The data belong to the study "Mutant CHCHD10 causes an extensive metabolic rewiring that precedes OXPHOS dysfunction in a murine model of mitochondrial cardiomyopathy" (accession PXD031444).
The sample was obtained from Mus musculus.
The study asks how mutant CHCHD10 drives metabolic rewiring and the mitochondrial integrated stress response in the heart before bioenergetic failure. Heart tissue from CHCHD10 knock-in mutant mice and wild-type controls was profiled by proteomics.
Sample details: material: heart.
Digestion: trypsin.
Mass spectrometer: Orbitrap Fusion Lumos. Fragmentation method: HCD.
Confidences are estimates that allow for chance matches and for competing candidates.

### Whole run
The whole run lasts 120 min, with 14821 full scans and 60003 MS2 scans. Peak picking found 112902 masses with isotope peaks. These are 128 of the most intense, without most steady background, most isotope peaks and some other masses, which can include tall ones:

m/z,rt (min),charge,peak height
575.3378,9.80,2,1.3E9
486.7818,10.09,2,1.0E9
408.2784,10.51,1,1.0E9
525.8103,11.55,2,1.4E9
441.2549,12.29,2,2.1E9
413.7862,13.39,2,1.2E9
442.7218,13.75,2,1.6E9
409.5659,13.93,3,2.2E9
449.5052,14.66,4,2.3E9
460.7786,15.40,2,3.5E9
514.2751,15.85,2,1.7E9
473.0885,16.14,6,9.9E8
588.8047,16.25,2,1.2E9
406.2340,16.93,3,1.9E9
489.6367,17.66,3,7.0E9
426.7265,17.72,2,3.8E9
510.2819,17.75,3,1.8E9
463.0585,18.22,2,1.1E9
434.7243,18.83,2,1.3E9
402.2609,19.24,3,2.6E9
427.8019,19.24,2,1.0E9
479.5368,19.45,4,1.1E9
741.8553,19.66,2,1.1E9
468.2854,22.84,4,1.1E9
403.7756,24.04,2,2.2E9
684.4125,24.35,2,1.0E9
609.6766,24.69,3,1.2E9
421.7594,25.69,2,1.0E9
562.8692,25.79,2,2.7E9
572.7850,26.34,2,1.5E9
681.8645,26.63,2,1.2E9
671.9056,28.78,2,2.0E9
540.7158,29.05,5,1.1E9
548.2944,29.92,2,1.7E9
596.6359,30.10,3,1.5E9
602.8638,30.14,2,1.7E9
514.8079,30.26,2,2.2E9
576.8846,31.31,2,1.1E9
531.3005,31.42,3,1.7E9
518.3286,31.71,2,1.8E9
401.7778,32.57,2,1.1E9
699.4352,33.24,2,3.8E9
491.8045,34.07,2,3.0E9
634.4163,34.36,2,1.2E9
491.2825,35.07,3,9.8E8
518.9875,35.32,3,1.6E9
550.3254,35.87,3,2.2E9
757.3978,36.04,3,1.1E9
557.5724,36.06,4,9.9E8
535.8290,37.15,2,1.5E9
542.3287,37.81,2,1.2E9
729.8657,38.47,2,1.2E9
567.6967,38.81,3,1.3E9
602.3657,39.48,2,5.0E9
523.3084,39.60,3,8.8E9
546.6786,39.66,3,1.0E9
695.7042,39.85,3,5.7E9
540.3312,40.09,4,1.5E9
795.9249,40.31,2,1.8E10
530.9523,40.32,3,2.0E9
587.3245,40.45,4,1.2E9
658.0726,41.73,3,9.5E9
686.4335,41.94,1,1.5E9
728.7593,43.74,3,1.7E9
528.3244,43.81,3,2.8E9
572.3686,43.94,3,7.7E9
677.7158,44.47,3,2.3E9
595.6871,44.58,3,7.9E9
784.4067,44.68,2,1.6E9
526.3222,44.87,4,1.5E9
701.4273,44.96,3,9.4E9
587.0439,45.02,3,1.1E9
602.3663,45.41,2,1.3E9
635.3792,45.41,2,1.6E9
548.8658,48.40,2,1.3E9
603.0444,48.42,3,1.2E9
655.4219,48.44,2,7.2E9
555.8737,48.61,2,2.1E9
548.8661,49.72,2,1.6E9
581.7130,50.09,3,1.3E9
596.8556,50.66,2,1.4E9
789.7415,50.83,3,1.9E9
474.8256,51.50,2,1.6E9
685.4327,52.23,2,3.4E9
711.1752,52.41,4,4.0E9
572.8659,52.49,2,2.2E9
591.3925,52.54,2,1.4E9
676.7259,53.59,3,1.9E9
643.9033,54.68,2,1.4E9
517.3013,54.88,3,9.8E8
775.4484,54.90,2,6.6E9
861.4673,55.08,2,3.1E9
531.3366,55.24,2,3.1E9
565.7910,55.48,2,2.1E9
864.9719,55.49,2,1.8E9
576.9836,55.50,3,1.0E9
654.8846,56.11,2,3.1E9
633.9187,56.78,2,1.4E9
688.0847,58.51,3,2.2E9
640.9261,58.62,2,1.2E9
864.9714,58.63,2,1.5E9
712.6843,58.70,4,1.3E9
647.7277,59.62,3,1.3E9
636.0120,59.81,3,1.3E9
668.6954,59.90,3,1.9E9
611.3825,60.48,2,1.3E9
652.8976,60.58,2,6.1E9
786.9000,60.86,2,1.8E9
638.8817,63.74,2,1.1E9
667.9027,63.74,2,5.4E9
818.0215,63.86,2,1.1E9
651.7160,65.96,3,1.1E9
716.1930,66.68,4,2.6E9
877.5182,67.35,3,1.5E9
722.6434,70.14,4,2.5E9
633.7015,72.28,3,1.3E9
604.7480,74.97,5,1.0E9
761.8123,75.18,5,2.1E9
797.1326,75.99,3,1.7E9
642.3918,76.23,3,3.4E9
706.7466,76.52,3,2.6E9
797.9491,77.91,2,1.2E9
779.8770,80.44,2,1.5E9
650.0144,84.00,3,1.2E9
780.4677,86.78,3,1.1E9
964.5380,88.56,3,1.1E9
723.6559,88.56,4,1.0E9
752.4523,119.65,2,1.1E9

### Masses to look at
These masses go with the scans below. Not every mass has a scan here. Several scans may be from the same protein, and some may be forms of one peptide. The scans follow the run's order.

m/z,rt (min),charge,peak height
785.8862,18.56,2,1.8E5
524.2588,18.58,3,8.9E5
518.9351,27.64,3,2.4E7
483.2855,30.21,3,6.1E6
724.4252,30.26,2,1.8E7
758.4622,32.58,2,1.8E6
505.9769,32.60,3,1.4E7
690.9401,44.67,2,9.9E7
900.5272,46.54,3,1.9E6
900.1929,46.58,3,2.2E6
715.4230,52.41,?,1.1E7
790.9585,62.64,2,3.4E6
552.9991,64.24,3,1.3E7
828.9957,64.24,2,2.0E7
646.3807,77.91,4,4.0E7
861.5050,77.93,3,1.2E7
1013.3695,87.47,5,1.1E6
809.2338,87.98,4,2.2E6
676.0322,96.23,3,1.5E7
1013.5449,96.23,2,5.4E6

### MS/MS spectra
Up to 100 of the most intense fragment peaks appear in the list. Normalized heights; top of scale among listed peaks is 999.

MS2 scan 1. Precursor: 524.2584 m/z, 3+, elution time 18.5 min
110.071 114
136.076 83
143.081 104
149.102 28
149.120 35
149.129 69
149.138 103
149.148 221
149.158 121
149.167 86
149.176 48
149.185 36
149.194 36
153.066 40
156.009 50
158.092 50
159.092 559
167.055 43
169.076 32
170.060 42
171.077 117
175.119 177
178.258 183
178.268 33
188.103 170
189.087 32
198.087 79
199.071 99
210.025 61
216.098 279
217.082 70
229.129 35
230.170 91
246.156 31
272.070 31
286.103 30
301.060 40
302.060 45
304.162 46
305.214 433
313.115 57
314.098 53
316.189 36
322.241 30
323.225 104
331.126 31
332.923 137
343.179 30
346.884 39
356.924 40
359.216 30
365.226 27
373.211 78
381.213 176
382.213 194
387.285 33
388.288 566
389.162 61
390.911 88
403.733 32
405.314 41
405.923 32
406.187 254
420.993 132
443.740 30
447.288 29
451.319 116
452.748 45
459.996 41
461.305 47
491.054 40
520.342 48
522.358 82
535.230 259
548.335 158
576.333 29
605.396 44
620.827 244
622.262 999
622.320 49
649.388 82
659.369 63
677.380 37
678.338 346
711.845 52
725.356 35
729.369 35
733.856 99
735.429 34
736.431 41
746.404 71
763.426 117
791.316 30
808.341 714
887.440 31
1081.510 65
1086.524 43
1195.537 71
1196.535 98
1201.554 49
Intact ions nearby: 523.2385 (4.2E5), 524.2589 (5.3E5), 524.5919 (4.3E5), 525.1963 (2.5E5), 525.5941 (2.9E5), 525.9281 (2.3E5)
Leading candidate: NTDK(+304.21)WSEC(+57.02)AR
Probability: 0.99
Identified fragments:
622.262,y5
808.341,y6
159.092,imm(W)
305.214,cleaved tag
678.338,y8^2
216.098,b2
535.230,y4
406.187,y3
620.827,y7^2
382.213,b4^2
175.119,y1
188.103,a2
548.335,int DK(+304.21)
763.426,b4
199.071,b2-17
649.388,int TDK(+304.21)
198.087,b2-18
373.211,b4-18^2
746.404,b4-17
217.082,int TD
389.162,y3-17
313.115,b3-18
314.098,b3-17
158.092,y1-17
520.342,int DK(+304.21)-28
229.129,y2-17
735.429,a4
189.087,int TD-28
331.126,b3
246.156,y2
791.316,y6-17

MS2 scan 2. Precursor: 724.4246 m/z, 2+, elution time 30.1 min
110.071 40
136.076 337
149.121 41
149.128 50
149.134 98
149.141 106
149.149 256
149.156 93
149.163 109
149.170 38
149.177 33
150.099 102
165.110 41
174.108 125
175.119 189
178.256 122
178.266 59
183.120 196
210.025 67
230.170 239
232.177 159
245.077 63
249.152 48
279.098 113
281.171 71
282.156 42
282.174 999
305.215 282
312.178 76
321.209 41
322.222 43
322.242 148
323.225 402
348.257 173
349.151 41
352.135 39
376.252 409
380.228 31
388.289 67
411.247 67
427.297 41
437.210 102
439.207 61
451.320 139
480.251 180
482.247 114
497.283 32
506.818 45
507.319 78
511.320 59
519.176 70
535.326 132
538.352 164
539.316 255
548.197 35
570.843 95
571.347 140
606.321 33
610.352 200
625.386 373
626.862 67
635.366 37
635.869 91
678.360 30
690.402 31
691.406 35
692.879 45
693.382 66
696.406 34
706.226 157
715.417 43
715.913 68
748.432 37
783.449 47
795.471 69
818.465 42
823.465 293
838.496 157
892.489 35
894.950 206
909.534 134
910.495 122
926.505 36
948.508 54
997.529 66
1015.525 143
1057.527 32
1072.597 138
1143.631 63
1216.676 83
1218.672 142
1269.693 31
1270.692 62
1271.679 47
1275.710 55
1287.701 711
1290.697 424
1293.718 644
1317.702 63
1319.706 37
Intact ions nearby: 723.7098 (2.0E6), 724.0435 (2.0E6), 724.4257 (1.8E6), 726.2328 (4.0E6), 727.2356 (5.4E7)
Leading candidate: (+304.21)-AYANVSSK(+304.21)
Probability: 0.99
Identified fragments:
376.252,b1
625.386,y3
136.076,imm(Y)
823.465,b5
305.215,cleaved tag
539.316,b2
610.352,b3
348.257,a1
538.352,y2
838.496,y5
451.320,y1
1072.597,y7
909.534,y6
910.495,b6
795.471,a5
715.913,p-17^2
997.529,b7
511.320,a2
715.417,p-18^2
349.151,int YAN
892.489,b6-18

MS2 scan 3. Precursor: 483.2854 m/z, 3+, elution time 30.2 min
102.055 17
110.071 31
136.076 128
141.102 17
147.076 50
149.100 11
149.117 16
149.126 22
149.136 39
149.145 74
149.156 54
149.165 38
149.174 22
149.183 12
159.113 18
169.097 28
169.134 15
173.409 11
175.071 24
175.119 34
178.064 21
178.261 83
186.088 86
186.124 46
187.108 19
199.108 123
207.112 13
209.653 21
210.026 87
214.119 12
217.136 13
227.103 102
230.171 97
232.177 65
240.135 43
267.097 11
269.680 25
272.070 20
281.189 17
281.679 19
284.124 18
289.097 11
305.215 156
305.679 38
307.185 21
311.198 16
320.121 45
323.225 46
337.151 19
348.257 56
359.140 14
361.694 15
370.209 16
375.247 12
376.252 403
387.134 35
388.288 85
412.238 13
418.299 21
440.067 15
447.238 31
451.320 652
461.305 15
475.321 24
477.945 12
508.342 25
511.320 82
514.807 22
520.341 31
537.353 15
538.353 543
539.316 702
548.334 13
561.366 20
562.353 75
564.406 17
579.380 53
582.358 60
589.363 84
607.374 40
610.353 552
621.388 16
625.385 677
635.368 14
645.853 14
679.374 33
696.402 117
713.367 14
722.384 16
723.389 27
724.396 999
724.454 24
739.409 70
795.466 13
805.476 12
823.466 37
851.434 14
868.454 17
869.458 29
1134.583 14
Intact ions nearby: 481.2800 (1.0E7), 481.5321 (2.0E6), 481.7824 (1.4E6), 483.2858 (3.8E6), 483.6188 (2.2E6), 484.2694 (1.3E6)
Same neutral mass as scan 2, at another charge and at about the same time. Recurring here: that scan's b1, b2, b3, b5, y1, y2 and y3.
Leading candidate: (+304.21)-AYANVSSK(+304.21)
Probability: 0.99
Identified fragments:
724.396,b4
539.316,b2
625.385,y3
451.320,y1
610.353,b3
538.353,y2
376.252,b1
305.215,cleaved tag
136.076,imm(Y)
696.402,a4
186.088,int AN
511.320,a2
582.358,a3
348.257,a1
147.076,int SS-28
186.124,int NV-28
607.374,y3-18
823.466,b5
520.341,y2-18
169.097,int VS-18
269.680,y2^2
175.071,int SS
724.454,y4
187.108,int VS
159.113,int VS-28
795.466,a5
214.119,int NV

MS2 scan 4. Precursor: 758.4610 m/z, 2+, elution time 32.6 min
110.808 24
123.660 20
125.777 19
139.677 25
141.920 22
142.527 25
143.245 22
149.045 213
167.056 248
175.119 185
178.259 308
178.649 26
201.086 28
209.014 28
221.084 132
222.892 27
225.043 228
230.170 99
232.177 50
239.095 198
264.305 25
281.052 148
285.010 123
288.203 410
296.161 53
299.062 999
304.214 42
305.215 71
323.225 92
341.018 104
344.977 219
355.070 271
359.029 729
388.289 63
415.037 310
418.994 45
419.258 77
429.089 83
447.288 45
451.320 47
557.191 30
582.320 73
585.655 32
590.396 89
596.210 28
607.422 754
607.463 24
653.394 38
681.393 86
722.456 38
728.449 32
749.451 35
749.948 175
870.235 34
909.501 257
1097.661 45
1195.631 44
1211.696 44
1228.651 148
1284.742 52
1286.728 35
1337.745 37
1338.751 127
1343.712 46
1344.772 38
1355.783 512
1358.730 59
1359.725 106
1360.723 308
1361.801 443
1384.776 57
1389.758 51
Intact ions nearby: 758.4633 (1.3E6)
Leading candidate: (+304.21)-NYVIDK(+304.21)R
Probability: 0.98
Identified fragments:
607.422,y2
909.501,b5
175.119,y1
749.948,p-17^2
590.396,y2-17
681.393,b3
419.258,b1
582.320,b2
305.215,cleaved tag
1097.661,y6
653.394,a3
722.456,y3
749.451,p-18^2

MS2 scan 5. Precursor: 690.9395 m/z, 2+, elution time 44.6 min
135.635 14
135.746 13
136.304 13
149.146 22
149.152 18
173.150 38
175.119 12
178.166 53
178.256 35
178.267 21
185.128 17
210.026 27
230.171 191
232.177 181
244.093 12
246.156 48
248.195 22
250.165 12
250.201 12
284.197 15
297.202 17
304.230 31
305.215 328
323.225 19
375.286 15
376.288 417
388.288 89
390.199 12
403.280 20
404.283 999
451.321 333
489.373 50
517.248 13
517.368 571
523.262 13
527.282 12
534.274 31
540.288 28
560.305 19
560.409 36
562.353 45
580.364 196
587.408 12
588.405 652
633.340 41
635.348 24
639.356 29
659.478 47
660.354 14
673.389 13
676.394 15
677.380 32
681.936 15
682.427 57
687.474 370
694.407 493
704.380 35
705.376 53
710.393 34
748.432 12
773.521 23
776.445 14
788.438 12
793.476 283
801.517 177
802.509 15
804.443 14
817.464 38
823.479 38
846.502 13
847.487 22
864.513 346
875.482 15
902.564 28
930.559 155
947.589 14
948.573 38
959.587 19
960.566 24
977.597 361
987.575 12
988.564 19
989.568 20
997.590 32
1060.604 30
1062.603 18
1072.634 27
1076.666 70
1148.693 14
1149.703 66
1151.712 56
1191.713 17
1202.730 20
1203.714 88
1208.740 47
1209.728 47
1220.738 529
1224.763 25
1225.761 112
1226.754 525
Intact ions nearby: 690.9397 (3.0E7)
Leading candidate: (+304.21)-VIAVNEK(+304.21)
Probability: 0.99
Identified fragments:
404.283,b1
588.405,b3
517.368,b2
694.407,y3
376.288,a1
687.474,b4
977.597,y6
864.513,y5
451.321,y1
305.215,cleaved tag
793.476,y4
580.364,y2
801.517,b5
930.559,b6
682.427,p-17^2
489.373,a2
659.478,a4
562.353,y2-18
560.409,a3
677.380,y3-17
902.564,a6
960.566,y6-17
773.521,a5
847.487,y5-17
959.587,y6-18
185.128,int IA
681.936,p-18^2
676.394,y3-18
284.197,int IAV
776.445,y4-17
846.502,y5-18
244.093,int NE

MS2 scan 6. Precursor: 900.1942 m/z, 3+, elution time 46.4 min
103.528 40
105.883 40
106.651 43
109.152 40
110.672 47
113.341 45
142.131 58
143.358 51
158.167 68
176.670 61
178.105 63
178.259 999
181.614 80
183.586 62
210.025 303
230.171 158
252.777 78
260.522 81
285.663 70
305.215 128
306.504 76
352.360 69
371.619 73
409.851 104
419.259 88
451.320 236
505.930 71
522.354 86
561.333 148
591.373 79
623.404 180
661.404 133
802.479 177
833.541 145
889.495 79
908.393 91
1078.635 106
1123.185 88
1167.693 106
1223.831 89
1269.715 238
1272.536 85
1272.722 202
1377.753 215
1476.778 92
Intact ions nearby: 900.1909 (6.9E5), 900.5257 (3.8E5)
Leading candidate: (+304.21)-NAAGAISK(+304.21)PSDSTGPITAK(+304.21)
Probability: 0.99
Identified fragments:
451.320,y1
1377.753,y11
623.404,y3
802.479,b6
561.333,b3
833.541,y5
661.404,b8^2
305.215,cleaved tag
1078.635,y8
419.259,b1
522.354,y2
889.495,b7

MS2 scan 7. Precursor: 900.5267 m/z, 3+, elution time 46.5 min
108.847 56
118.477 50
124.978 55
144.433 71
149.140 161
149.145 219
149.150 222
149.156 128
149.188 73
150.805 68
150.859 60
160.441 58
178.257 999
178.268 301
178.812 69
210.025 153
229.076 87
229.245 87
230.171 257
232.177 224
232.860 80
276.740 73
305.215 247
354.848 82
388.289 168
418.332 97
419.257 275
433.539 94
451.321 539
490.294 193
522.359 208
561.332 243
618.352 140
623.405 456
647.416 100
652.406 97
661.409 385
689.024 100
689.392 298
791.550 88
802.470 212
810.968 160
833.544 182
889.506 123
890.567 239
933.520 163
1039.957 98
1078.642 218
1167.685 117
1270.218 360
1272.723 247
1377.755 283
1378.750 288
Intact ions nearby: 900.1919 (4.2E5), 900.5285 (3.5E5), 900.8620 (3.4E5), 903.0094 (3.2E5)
Leading candidate: (+304.21)-NAAGAISK(+304.21)PSDSTGPITAK(+304.21) isolated at M+1
Probability: 0.99
Identified fragments:
451.321,y1
623.405,y3
661.409,b8^2
689.392,b5
1378.750,y11 M+1
1377.755,y11
419.257,b1
305.215,cleaved tag
561.332,b3
890.567,y6
1078.642,y8
802.470,b6
522.359,y2
490.294,b2
833.544,y5
933.520,b14^2
810.968,b11^2
618.352,b4
889.506,b7
652.406,b8-18^2

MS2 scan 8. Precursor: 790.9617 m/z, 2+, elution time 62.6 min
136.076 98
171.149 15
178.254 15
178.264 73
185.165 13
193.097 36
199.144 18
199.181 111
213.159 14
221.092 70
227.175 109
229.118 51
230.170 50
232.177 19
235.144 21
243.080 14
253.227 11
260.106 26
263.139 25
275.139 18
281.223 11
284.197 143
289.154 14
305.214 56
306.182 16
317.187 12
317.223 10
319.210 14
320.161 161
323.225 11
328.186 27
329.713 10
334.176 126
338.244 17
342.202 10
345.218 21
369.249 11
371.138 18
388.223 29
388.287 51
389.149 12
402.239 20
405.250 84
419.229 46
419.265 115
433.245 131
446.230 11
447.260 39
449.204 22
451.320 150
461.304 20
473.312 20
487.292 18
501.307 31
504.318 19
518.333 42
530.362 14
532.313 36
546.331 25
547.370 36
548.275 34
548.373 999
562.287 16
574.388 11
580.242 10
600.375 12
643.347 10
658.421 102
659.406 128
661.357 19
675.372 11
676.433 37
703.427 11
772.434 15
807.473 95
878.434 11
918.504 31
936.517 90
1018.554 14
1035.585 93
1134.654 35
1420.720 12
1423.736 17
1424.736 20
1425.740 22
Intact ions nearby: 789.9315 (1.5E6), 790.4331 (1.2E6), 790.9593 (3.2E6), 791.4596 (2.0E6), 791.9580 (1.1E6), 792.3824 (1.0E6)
Leading candidate: ILGYVVEMQPK(+304.21)
Probability: 0.90
Identified fragments:
548.373,y2
320.161,int GYV
451.320,y1
284.197,b3
433.245,int LGYV
659.406,y3-17
334.176,int LGY
419.265,a4
199.181,a2
227.175,b2
658.421,y3-18
136.076,imm(Y)
807.473,y4
1035.585,y6
936.517,y5
221.092,int GY
305.214,cleaved tag
229.118,int VE
419.229,int GYVV
518.333,a5
447.260,b4
676.433,y3
193.097,int GY-28
1134.654,y7
918.504,y5-18
328.186,int VVE
260.106,int MQ
546.331,b5
263.139,int YV
235.144,int YV-28
199.144,int VV
371.138,int EMQ-18
171.149,int VV-28
530.362,y2-18
1018.554,y6-17
389.149,int EMQ

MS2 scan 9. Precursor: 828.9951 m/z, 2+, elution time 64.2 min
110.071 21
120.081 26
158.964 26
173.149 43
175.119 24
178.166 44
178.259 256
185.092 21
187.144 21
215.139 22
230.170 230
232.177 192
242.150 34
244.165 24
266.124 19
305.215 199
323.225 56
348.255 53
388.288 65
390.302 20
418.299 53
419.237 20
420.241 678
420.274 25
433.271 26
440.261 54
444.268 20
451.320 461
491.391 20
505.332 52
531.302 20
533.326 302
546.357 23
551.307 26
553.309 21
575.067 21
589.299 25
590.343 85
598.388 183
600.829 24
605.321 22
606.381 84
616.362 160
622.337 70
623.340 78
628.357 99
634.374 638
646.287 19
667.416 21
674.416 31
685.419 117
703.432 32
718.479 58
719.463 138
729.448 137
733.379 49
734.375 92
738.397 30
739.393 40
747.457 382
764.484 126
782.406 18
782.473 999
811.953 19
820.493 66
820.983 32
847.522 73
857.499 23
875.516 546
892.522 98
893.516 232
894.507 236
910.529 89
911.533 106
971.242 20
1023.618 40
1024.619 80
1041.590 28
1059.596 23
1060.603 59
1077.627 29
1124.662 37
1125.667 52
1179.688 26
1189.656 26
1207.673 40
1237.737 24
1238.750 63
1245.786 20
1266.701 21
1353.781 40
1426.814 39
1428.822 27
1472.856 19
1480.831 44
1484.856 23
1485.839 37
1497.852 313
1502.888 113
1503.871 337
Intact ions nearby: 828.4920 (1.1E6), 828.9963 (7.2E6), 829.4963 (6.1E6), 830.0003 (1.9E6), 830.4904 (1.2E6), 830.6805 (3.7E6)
Leading candidate: (+304.21)-DLTIQPSFK(+304.21)
Probability: 0.99
Identified fragments:
782.473,y4
420.241,b1
634.374,b3
875.516,b5
451.320,y1
747.457,b4
533.326,b2
305.215,cleaved tag
598.388,y2
616.362,b3-18
719.463,a4
729.448,b4-18
685.419,y3
892.522,y5-18
910.529,y5
606.381,a3
847.522,a5
505.332,a2
1023.618,y6
1124.662,y7
242.150,int IQ
1041.590,b7-18
120.081,imm(F)
1237.737,y8
857.499,b5-18
1059.596,b7
215.139,int LT
667.416,y3-18
185.092,int PS
187.144,int LT-28

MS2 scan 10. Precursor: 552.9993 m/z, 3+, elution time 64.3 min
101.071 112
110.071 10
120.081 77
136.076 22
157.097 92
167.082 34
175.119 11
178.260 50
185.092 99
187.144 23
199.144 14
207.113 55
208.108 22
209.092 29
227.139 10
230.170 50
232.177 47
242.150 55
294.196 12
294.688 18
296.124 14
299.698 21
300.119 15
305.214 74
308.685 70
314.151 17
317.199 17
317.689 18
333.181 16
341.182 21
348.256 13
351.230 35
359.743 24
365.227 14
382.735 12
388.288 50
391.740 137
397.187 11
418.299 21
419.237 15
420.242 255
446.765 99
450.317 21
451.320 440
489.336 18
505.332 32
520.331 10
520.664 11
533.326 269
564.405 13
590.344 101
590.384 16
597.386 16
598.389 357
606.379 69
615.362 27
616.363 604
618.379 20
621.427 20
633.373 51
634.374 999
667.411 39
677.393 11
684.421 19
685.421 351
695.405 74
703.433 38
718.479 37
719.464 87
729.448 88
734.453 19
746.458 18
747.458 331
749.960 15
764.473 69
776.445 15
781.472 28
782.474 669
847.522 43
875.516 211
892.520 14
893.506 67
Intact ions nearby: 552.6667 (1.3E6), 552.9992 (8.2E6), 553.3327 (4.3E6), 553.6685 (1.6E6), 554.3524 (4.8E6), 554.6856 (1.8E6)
Same neutral mass as scan 9, in a different charge state and at about the same time. Recurring here: that scan's b2, b3, b4, b5, y1, y2, y3 and y4.
Leading candidate: (+304.21)-DLTIQPSFK(+304.21)
Probability: 0.99
Identified fragments:
634.374,b3
782.474,y4
616.363,b3-18
451.320,y1
598.389,y2
685.421,y3
747.458,b4
533.326,b2
420.242,b1
875.516,b5
391.740,y4^2
101.071,imm(Q)
185.092,int PS
446.765,y5-18^2
157.097,int PS-28
729.448,b4-18
719.464,a4
120.081,imm(F)
305.214,cleaved tag
606.379,a3
893.506,y5-17
242.150,int IQ
847.522,a5
667.411,y3-18
167.082,int PS-18
505.332,a2
299.698,y2^2
892.520,y5-18
382.735,y4-18^2

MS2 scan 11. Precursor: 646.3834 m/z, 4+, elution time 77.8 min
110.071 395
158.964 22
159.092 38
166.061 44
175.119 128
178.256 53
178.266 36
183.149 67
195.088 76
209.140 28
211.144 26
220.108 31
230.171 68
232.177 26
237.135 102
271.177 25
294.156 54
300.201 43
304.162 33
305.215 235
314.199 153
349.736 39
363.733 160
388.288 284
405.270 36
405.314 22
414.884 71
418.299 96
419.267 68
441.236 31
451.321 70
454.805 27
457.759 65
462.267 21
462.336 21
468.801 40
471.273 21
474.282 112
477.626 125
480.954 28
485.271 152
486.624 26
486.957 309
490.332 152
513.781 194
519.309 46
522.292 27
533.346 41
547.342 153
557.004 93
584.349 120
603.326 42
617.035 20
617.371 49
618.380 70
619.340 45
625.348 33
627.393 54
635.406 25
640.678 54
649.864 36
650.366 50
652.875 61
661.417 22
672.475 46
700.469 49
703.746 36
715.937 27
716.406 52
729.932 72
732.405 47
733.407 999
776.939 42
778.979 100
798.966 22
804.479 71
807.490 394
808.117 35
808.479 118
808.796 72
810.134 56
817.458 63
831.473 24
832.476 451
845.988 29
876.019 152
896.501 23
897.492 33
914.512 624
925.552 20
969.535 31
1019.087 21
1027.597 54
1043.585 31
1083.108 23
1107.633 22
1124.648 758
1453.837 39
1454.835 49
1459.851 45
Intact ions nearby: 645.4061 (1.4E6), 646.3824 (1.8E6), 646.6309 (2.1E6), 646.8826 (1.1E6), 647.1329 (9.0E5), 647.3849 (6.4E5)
Leading candidate: (+304.21)-LEADVHGK(+304.21)PLPTIEWLR
Probability: 0.99
Identified fragments:
733.407,b4
1124.648,y9
914.512,y7
832.476,b5
110.071,imm(H)
807.490,y11^2
486.957,b8^3
305.215,cleaved tag
513.781,b7^2
547.342,b2
485.271,b6^2
490.332,int GK(+304.21)
876.019,y12^2
175.119,y1
584.349,y12^3
474.282,y3
237.135,int VH
778.979,y10^2
418.299,b1
557.004,b10^3
195.088,int HG
729.932,b8^2
804.479,a5
618.380,b3
183.149,int PL-28
457.759,y7^2
817.458,y6
1027.597,y8
294.156,int VHG
627.393,int HGK(+304.21)
716.406,y5
617.371,y13^3
700.469,int GK(+304.21)PL
519.309,b9^3
603.326,y4
159.092,imm(W)
703.746,b14^3
897.492,y7-17
969.535,b6
441.236,int PTIE
209.140,int VH-28
211.144,int PL
271.177,y2-17
1083.108,y16^2
896.501,y7-18
462.336,int GK(+304.21)-28
925.552,y13^2

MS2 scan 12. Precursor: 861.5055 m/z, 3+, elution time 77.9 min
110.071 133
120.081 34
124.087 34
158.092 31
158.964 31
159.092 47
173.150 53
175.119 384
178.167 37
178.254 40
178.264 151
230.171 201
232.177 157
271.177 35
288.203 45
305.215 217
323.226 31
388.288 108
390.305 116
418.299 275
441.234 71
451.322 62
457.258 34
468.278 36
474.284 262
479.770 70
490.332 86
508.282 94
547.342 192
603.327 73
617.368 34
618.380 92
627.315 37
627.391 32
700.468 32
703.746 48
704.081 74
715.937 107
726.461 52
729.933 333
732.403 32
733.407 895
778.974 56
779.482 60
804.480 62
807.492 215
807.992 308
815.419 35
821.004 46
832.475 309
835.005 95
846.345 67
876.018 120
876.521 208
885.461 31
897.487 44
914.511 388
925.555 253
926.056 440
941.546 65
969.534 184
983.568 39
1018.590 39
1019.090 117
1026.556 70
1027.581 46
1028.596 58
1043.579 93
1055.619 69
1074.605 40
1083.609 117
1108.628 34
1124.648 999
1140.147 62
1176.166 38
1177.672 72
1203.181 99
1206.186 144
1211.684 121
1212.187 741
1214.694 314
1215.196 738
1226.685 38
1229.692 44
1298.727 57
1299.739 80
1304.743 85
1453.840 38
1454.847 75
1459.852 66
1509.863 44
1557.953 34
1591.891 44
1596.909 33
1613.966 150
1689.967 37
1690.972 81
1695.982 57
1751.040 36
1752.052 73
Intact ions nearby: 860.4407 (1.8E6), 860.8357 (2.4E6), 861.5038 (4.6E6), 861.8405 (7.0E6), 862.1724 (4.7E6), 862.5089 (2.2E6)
The same neutral mass as scan 11, in a different charge state and at about the same time. The peaks in common include that scan's y3, y4, y7, y9, y10^2, y11^2, y12^2 and y13^2.
Leading candidate: (+304.21)-LEADVHGK(+304.21)PLPTIEWLR
Probability: 0.99
Identified fragments:
1124.648,y9
733.407,b4
926.056,y13^2 M+1
914.511,y7
175.119,y1
729.933,b8^2
832.475,b5
807.992,y11^2 M+1
418.299,b1
474.284,y3
925.555,y13^2
305.215,cleaved tag
807.492,y11^2
876.521,y12^2 M+1
547.342,b2
969.534,b6
1613.966,y11
110.071,imm(H)
876.018,y12^2
390.305,a1
835.005,b10^2
618.380,b3
490.332,int GK(+304.21)
603.327,y4
1752.052,y12 M+1
441.234,int PTIE
1026.556,b7
941.546,a6
804.480,a5
779.482,y10^2 M+1
778.974,y10^2
726.461,int VHGK(+304.21)
159.092,imm(W)
288.203,y2
897.487,y7-17
1074.605,y16-17^2
1018.590,y15^2
627.315,int PTIEW
1751.040,y12
271.177,y2-17
457.258,y3-17
627.391,int HGK(+304.21)
700.468,int GK(+304.21)PL
158.092,y1-17

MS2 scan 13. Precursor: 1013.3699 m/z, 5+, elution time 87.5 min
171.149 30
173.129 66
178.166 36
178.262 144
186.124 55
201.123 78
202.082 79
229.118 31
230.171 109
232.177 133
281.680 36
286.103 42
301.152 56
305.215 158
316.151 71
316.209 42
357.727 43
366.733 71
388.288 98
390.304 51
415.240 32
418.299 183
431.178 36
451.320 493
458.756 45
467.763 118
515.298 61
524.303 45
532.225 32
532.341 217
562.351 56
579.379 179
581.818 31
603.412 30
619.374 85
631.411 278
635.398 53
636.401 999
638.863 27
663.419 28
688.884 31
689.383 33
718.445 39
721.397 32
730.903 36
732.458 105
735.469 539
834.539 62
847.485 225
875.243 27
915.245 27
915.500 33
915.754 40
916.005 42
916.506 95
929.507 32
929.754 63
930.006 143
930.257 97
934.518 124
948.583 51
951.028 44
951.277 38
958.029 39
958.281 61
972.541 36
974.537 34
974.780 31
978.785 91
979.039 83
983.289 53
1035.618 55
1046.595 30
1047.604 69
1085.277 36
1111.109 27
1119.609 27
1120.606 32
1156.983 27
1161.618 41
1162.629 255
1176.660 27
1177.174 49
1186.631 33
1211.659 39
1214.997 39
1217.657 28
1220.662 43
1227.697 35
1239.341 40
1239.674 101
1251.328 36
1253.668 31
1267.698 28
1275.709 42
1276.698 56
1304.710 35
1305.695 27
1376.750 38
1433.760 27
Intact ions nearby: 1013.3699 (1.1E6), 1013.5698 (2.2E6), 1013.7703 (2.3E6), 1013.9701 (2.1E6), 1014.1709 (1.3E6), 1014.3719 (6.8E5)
Leading candidate: (+304.21)-INVTDSLDLTTLSIK(+304.21)ETHK(+304.21)DDGGQYGITVSNVVGQK(+304.21)
Probability: 0.99
Identified fragments:
636.401,y3
735.469,y4
451.320,y1
631.411,b3
1162.629,b8
847.485,b5
532.341,b2
418.299,b1
579.379,y2
305.215,cleaved tag
934.518,b6
732.458,b4
916.506,b6-18
619.374,y3-17
202.082,int SN
201.123,int VT
316.151,int VTD
1047.604,b7
173.129,int VT-28
834.539,y5
562.351,y2-17
1276.698,b27^3
301.152,int VSN
1035.618,y7
390.304,a1
948.583,y6
1275.709,b9
718.445,y4-17
1376.750,b10
281.680,y2-17^2
431.178,int DSLD
229.118,int LD
1046.595,b20^3
603.412,a3

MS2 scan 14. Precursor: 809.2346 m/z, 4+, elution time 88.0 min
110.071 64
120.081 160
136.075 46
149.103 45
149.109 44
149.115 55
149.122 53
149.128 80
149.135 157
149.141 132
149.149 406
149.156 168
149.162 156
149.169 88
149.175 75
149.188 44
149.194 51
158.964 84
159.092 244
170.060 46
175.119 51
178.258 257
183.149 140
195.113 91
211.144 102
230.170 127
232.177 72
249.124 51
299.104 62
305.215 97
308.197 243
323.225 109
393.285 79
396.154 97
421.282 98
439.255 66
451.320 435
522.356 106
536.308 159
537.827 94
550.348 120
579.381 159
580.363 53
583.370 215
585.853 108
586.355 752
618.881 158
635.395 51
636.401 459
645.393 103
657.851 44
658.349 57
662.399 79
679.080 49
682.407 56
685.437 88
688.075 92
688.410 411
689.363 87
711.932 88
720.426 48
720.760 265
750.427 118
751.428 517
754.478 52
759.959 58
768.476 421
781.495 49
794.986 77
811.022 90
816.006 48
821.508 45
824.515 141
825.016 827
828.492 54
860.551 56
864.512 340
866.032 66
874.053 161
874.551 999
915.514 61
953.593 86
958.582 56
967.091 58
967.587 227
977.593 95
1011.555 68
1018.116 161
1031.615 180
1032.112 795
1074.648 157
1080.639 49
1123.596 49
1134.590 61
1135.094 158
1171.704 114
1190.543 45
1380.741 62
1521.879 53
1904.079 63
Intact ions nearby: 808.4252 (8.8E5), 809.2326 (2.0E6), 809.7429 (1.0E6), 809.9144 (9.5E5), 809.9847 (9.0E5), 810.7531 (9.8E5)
Leading candidate: (+304.21)-EVRK(+304.21)DSVLLVWEPPIIDGGAK(+304.21)
Probability: 0.99
Identified fragments:
874.551,b10^2
825.016,b9^2
1032.112,b12^2
586.355,y9^2
751.428,y5
636.401,y4
451.320,y1
768.476,b8^2
688.410,b12^3
864.512,y6
720.760,b13^3
159.092,imm(W)
308.197,int PPI
967.587,b11^2
583.370,b10^3
536.308,int PPIID
579.381,y3
618.881,b5^2
1074.648,y8
183.149,int PI-28
550.348,b9^3
1171.704,y9
522.356,y2
645.393,b11^3
211.144,int PI
421.282,int PPII
305.215,cleaved tag
977.593,y7
537.827,y8^2
195.113,int PP
711.932,b7^2
662.399,b6^2
439.255,int PIID
866.032,b10-17^2
759.959,b8-17^2
958.582,b11-18^2
1080.639,b13^2
816.006,b9-18^2

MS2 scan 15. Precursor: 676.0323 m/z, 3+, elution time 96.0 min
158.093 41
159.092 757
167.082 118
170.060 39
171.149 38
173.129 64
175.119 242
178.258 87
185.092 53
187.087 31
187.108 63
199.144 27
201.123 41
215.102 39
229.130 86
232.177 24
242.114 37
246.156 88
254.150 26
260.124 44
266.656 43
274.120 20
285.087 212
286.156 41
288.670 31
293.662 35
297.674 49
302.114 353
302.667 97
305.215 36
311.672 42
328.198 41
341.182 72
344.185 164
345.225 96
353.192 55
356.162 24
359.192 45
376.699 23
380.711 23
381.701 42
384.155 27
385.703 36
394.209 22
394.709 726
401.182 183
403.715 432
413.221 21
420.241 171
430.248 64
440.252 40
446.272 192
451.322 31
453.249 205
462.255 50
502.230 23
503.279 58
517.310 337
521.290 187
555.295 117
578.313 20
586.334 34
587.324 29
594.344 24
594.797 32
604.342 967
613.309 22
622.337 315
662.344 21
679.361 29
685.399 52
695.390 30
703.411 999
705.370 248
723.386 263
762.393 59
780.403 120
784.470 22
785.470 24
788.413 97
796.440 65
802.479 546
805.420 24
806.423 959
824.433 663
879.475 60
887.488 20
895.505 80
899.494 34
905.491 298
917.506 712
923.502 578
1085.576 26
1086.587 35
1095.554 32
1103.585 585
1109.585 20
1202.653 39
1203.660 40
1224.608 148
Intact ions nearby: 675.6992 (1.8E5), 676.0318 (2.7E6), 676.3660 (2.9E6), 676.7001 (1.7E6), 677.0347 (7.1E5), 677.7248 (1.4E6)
Leading candidate: (+304.21)-DTTTTVWDVVSATVAR
Probability: 0.99
Identified fragments:
703.411,y7
604.342,y6
806.423,b5-18
159.092,imm(W)
917.506,y9
824.433,b5
1103.585,y10
923.502,b6
802.479,y8
302.114,int WD
517.310,y5
622.337,b3
905.491,b6-18
723.386,b4
705.370,b4-18
175.119,y1
446.272,y4
521.290,b2
401.182,int VWD
420.241,b1
1224.608,b8
345.225,y3
246.156,y2
229.130,y2-17
895.505,a6
796.440,a5
173.129,int TV-28
187.108,int VS
503.279,b2-18
685.399,y7-18
359.192,int VSAT
260.124,int SAT
286.156,int VW
328.198,y3-17
158.093,y1-17
201.123,int TV
1203.660,y11 M+1
1202.653,y11
215.102,int DV
171.149,int VV-28
242.114,int SAT-18
305.215,cleaved tag
1086.587,y10-18 M+1
899.494,y9-18
586.334,y6-18
695.390,a4
199.144,int VV
1085.576,y10-18
594.344,a3
502.230,int TVWD
784.470,y8-18
274.120,int WD-28
1109.585,b7

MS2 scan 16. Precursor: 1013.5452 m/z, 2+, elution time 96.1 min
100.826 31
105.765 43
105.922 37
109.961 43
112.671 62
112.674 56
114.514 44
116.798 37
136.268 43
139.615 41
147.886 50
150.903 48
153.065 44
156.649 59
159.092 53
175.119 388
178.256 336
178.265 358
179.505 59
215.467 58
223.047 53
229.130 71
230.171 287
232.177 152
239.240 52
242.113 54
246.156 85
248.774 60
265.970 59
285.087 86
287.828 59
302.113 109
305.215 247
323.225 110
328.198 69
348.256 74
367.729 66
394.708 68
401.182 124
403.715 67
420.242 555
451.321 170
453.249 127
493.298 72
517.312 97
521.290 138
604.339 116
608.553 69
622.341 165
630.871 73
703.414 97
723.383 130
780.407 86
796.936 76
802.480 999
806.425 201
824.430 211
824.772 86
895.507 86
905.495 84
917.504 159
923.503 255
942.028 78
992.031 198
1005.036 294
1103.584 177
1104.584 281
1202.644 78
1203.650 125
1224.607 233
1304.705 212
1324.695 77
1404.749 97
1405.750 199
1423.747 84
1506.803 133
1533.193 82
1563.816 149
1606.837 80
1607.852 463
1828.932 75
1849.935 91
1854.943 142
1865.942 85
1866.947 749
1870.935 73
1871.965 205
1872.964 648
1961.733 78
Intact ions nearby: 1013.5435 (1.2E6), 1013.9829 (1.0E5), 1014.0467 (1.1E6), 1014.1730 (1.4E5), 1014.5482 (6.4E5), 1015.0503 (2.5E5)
The same neutral mass as scan 15, in a different charge state and at about the same time. The peaks in common include scan 15's y2, y5, y6, y7, y8, y9, y10 and y11.
Leading candidate: (+304.21)-DTTTTVWDVVSATVAR
Probability: 0.99
Identified fragments:
802.480,y8
420.242,b1
175.119,y1
1005.036,p-17^2
923.503,b6
305.215,cleaved tag
1224.607,b8
824.430,b5
806.425,b5-18
1103.584,y10
622.341,b3
917.504,y9
521.290,b2
723.383,b4
401.182,int VWD
604.339,y6
517.312,y5
703.414,y7
1404.749,y13
895.507,a6
246.156,y2
905.495,b6-18
1606.837,y15
1202.644,y11
493.298,a2
229.130,y2-17
328.198,y3-17
159.092,imm(W)

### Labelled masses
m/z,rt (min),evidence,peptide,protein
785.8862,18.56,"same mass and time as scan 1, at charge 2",NTDK(+304.21)WSEC(+57.02)AR,Ttn
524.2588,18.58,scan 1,NTDK(+304.21)WSEC(+57.02)AR,Ttn
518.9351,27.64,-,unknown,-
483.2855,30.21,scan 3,(+304.21)-AYANVSSK(+304.21),Ttn
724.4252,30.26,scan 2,(+304.21)-AYANVSSK(+304.21),Ttn
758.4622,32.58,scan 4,(+304.21)-NYVIDK(+304.21)R,Ttn
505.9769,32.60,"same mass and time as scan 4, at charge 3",(+304.21)-NYVIDK(+304.21)R,Ttn
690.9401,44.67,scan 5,(+304.21)-VIAVNEK(+304.21),Ttn
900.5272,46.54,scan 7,(+304.21)-NAAGAISK(+304.21)PSDSTGPITAK(+304.21) isolated at M+1,Ttn
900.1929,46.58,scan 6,(+304.21)-NAAGAISK(+304.21)PSDSTGPITAK(+304.21),Ttn
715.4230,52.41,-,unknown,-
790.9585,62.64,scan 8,ILGYVVEMQPK(+304.21),Ttn
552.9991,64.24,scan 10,(+304.21)-DLTIQPSFK(+304.21),Ttn
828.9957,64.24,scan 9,(+304.21)-DLTIQPSFK(+304.21),Ttn
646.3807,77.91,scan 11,(+304.21)-LEADVHGK(+304.21)PLPTIEWLR,Ttn
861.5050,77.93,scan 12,(+304.21)-LEADVHGK(+304.21)PLPTIEWLR,Ttn
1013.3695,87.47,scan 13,(+304.21)-INVTDSLDLTTLSIK(+304.21)ETHK(+304.21)DDGGQYGITVSNVVGQK(+304.21),Ttn
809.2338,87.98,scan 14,(+304.21)-EVRK(+304.21)DSVLLVWEPPIIDGGAK(+304.21),Ttn
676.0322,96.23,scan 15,(+304.21)-DTTTTVWDVVSATVAR,Ttn
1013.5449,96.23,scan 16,(+304.21)-DTTTTVWDVVSATVAR,Ttn

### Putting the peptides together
- Scans 1, 2, 3, 4, 5, 6, 7, 8, 9, 10, 11, 12, 13, 14, 15 and 16: 11 peptides of Titin (Ttn, A2ASS6). These scans cover residues 24962-24971, 24992-24998, 25065-25100, 25153-25168, 25388-25406, 25434-25450, 25915-25935, 25938-25944, 25950-25957, 26033-26043 and 26096-26104 of its 35213 residues.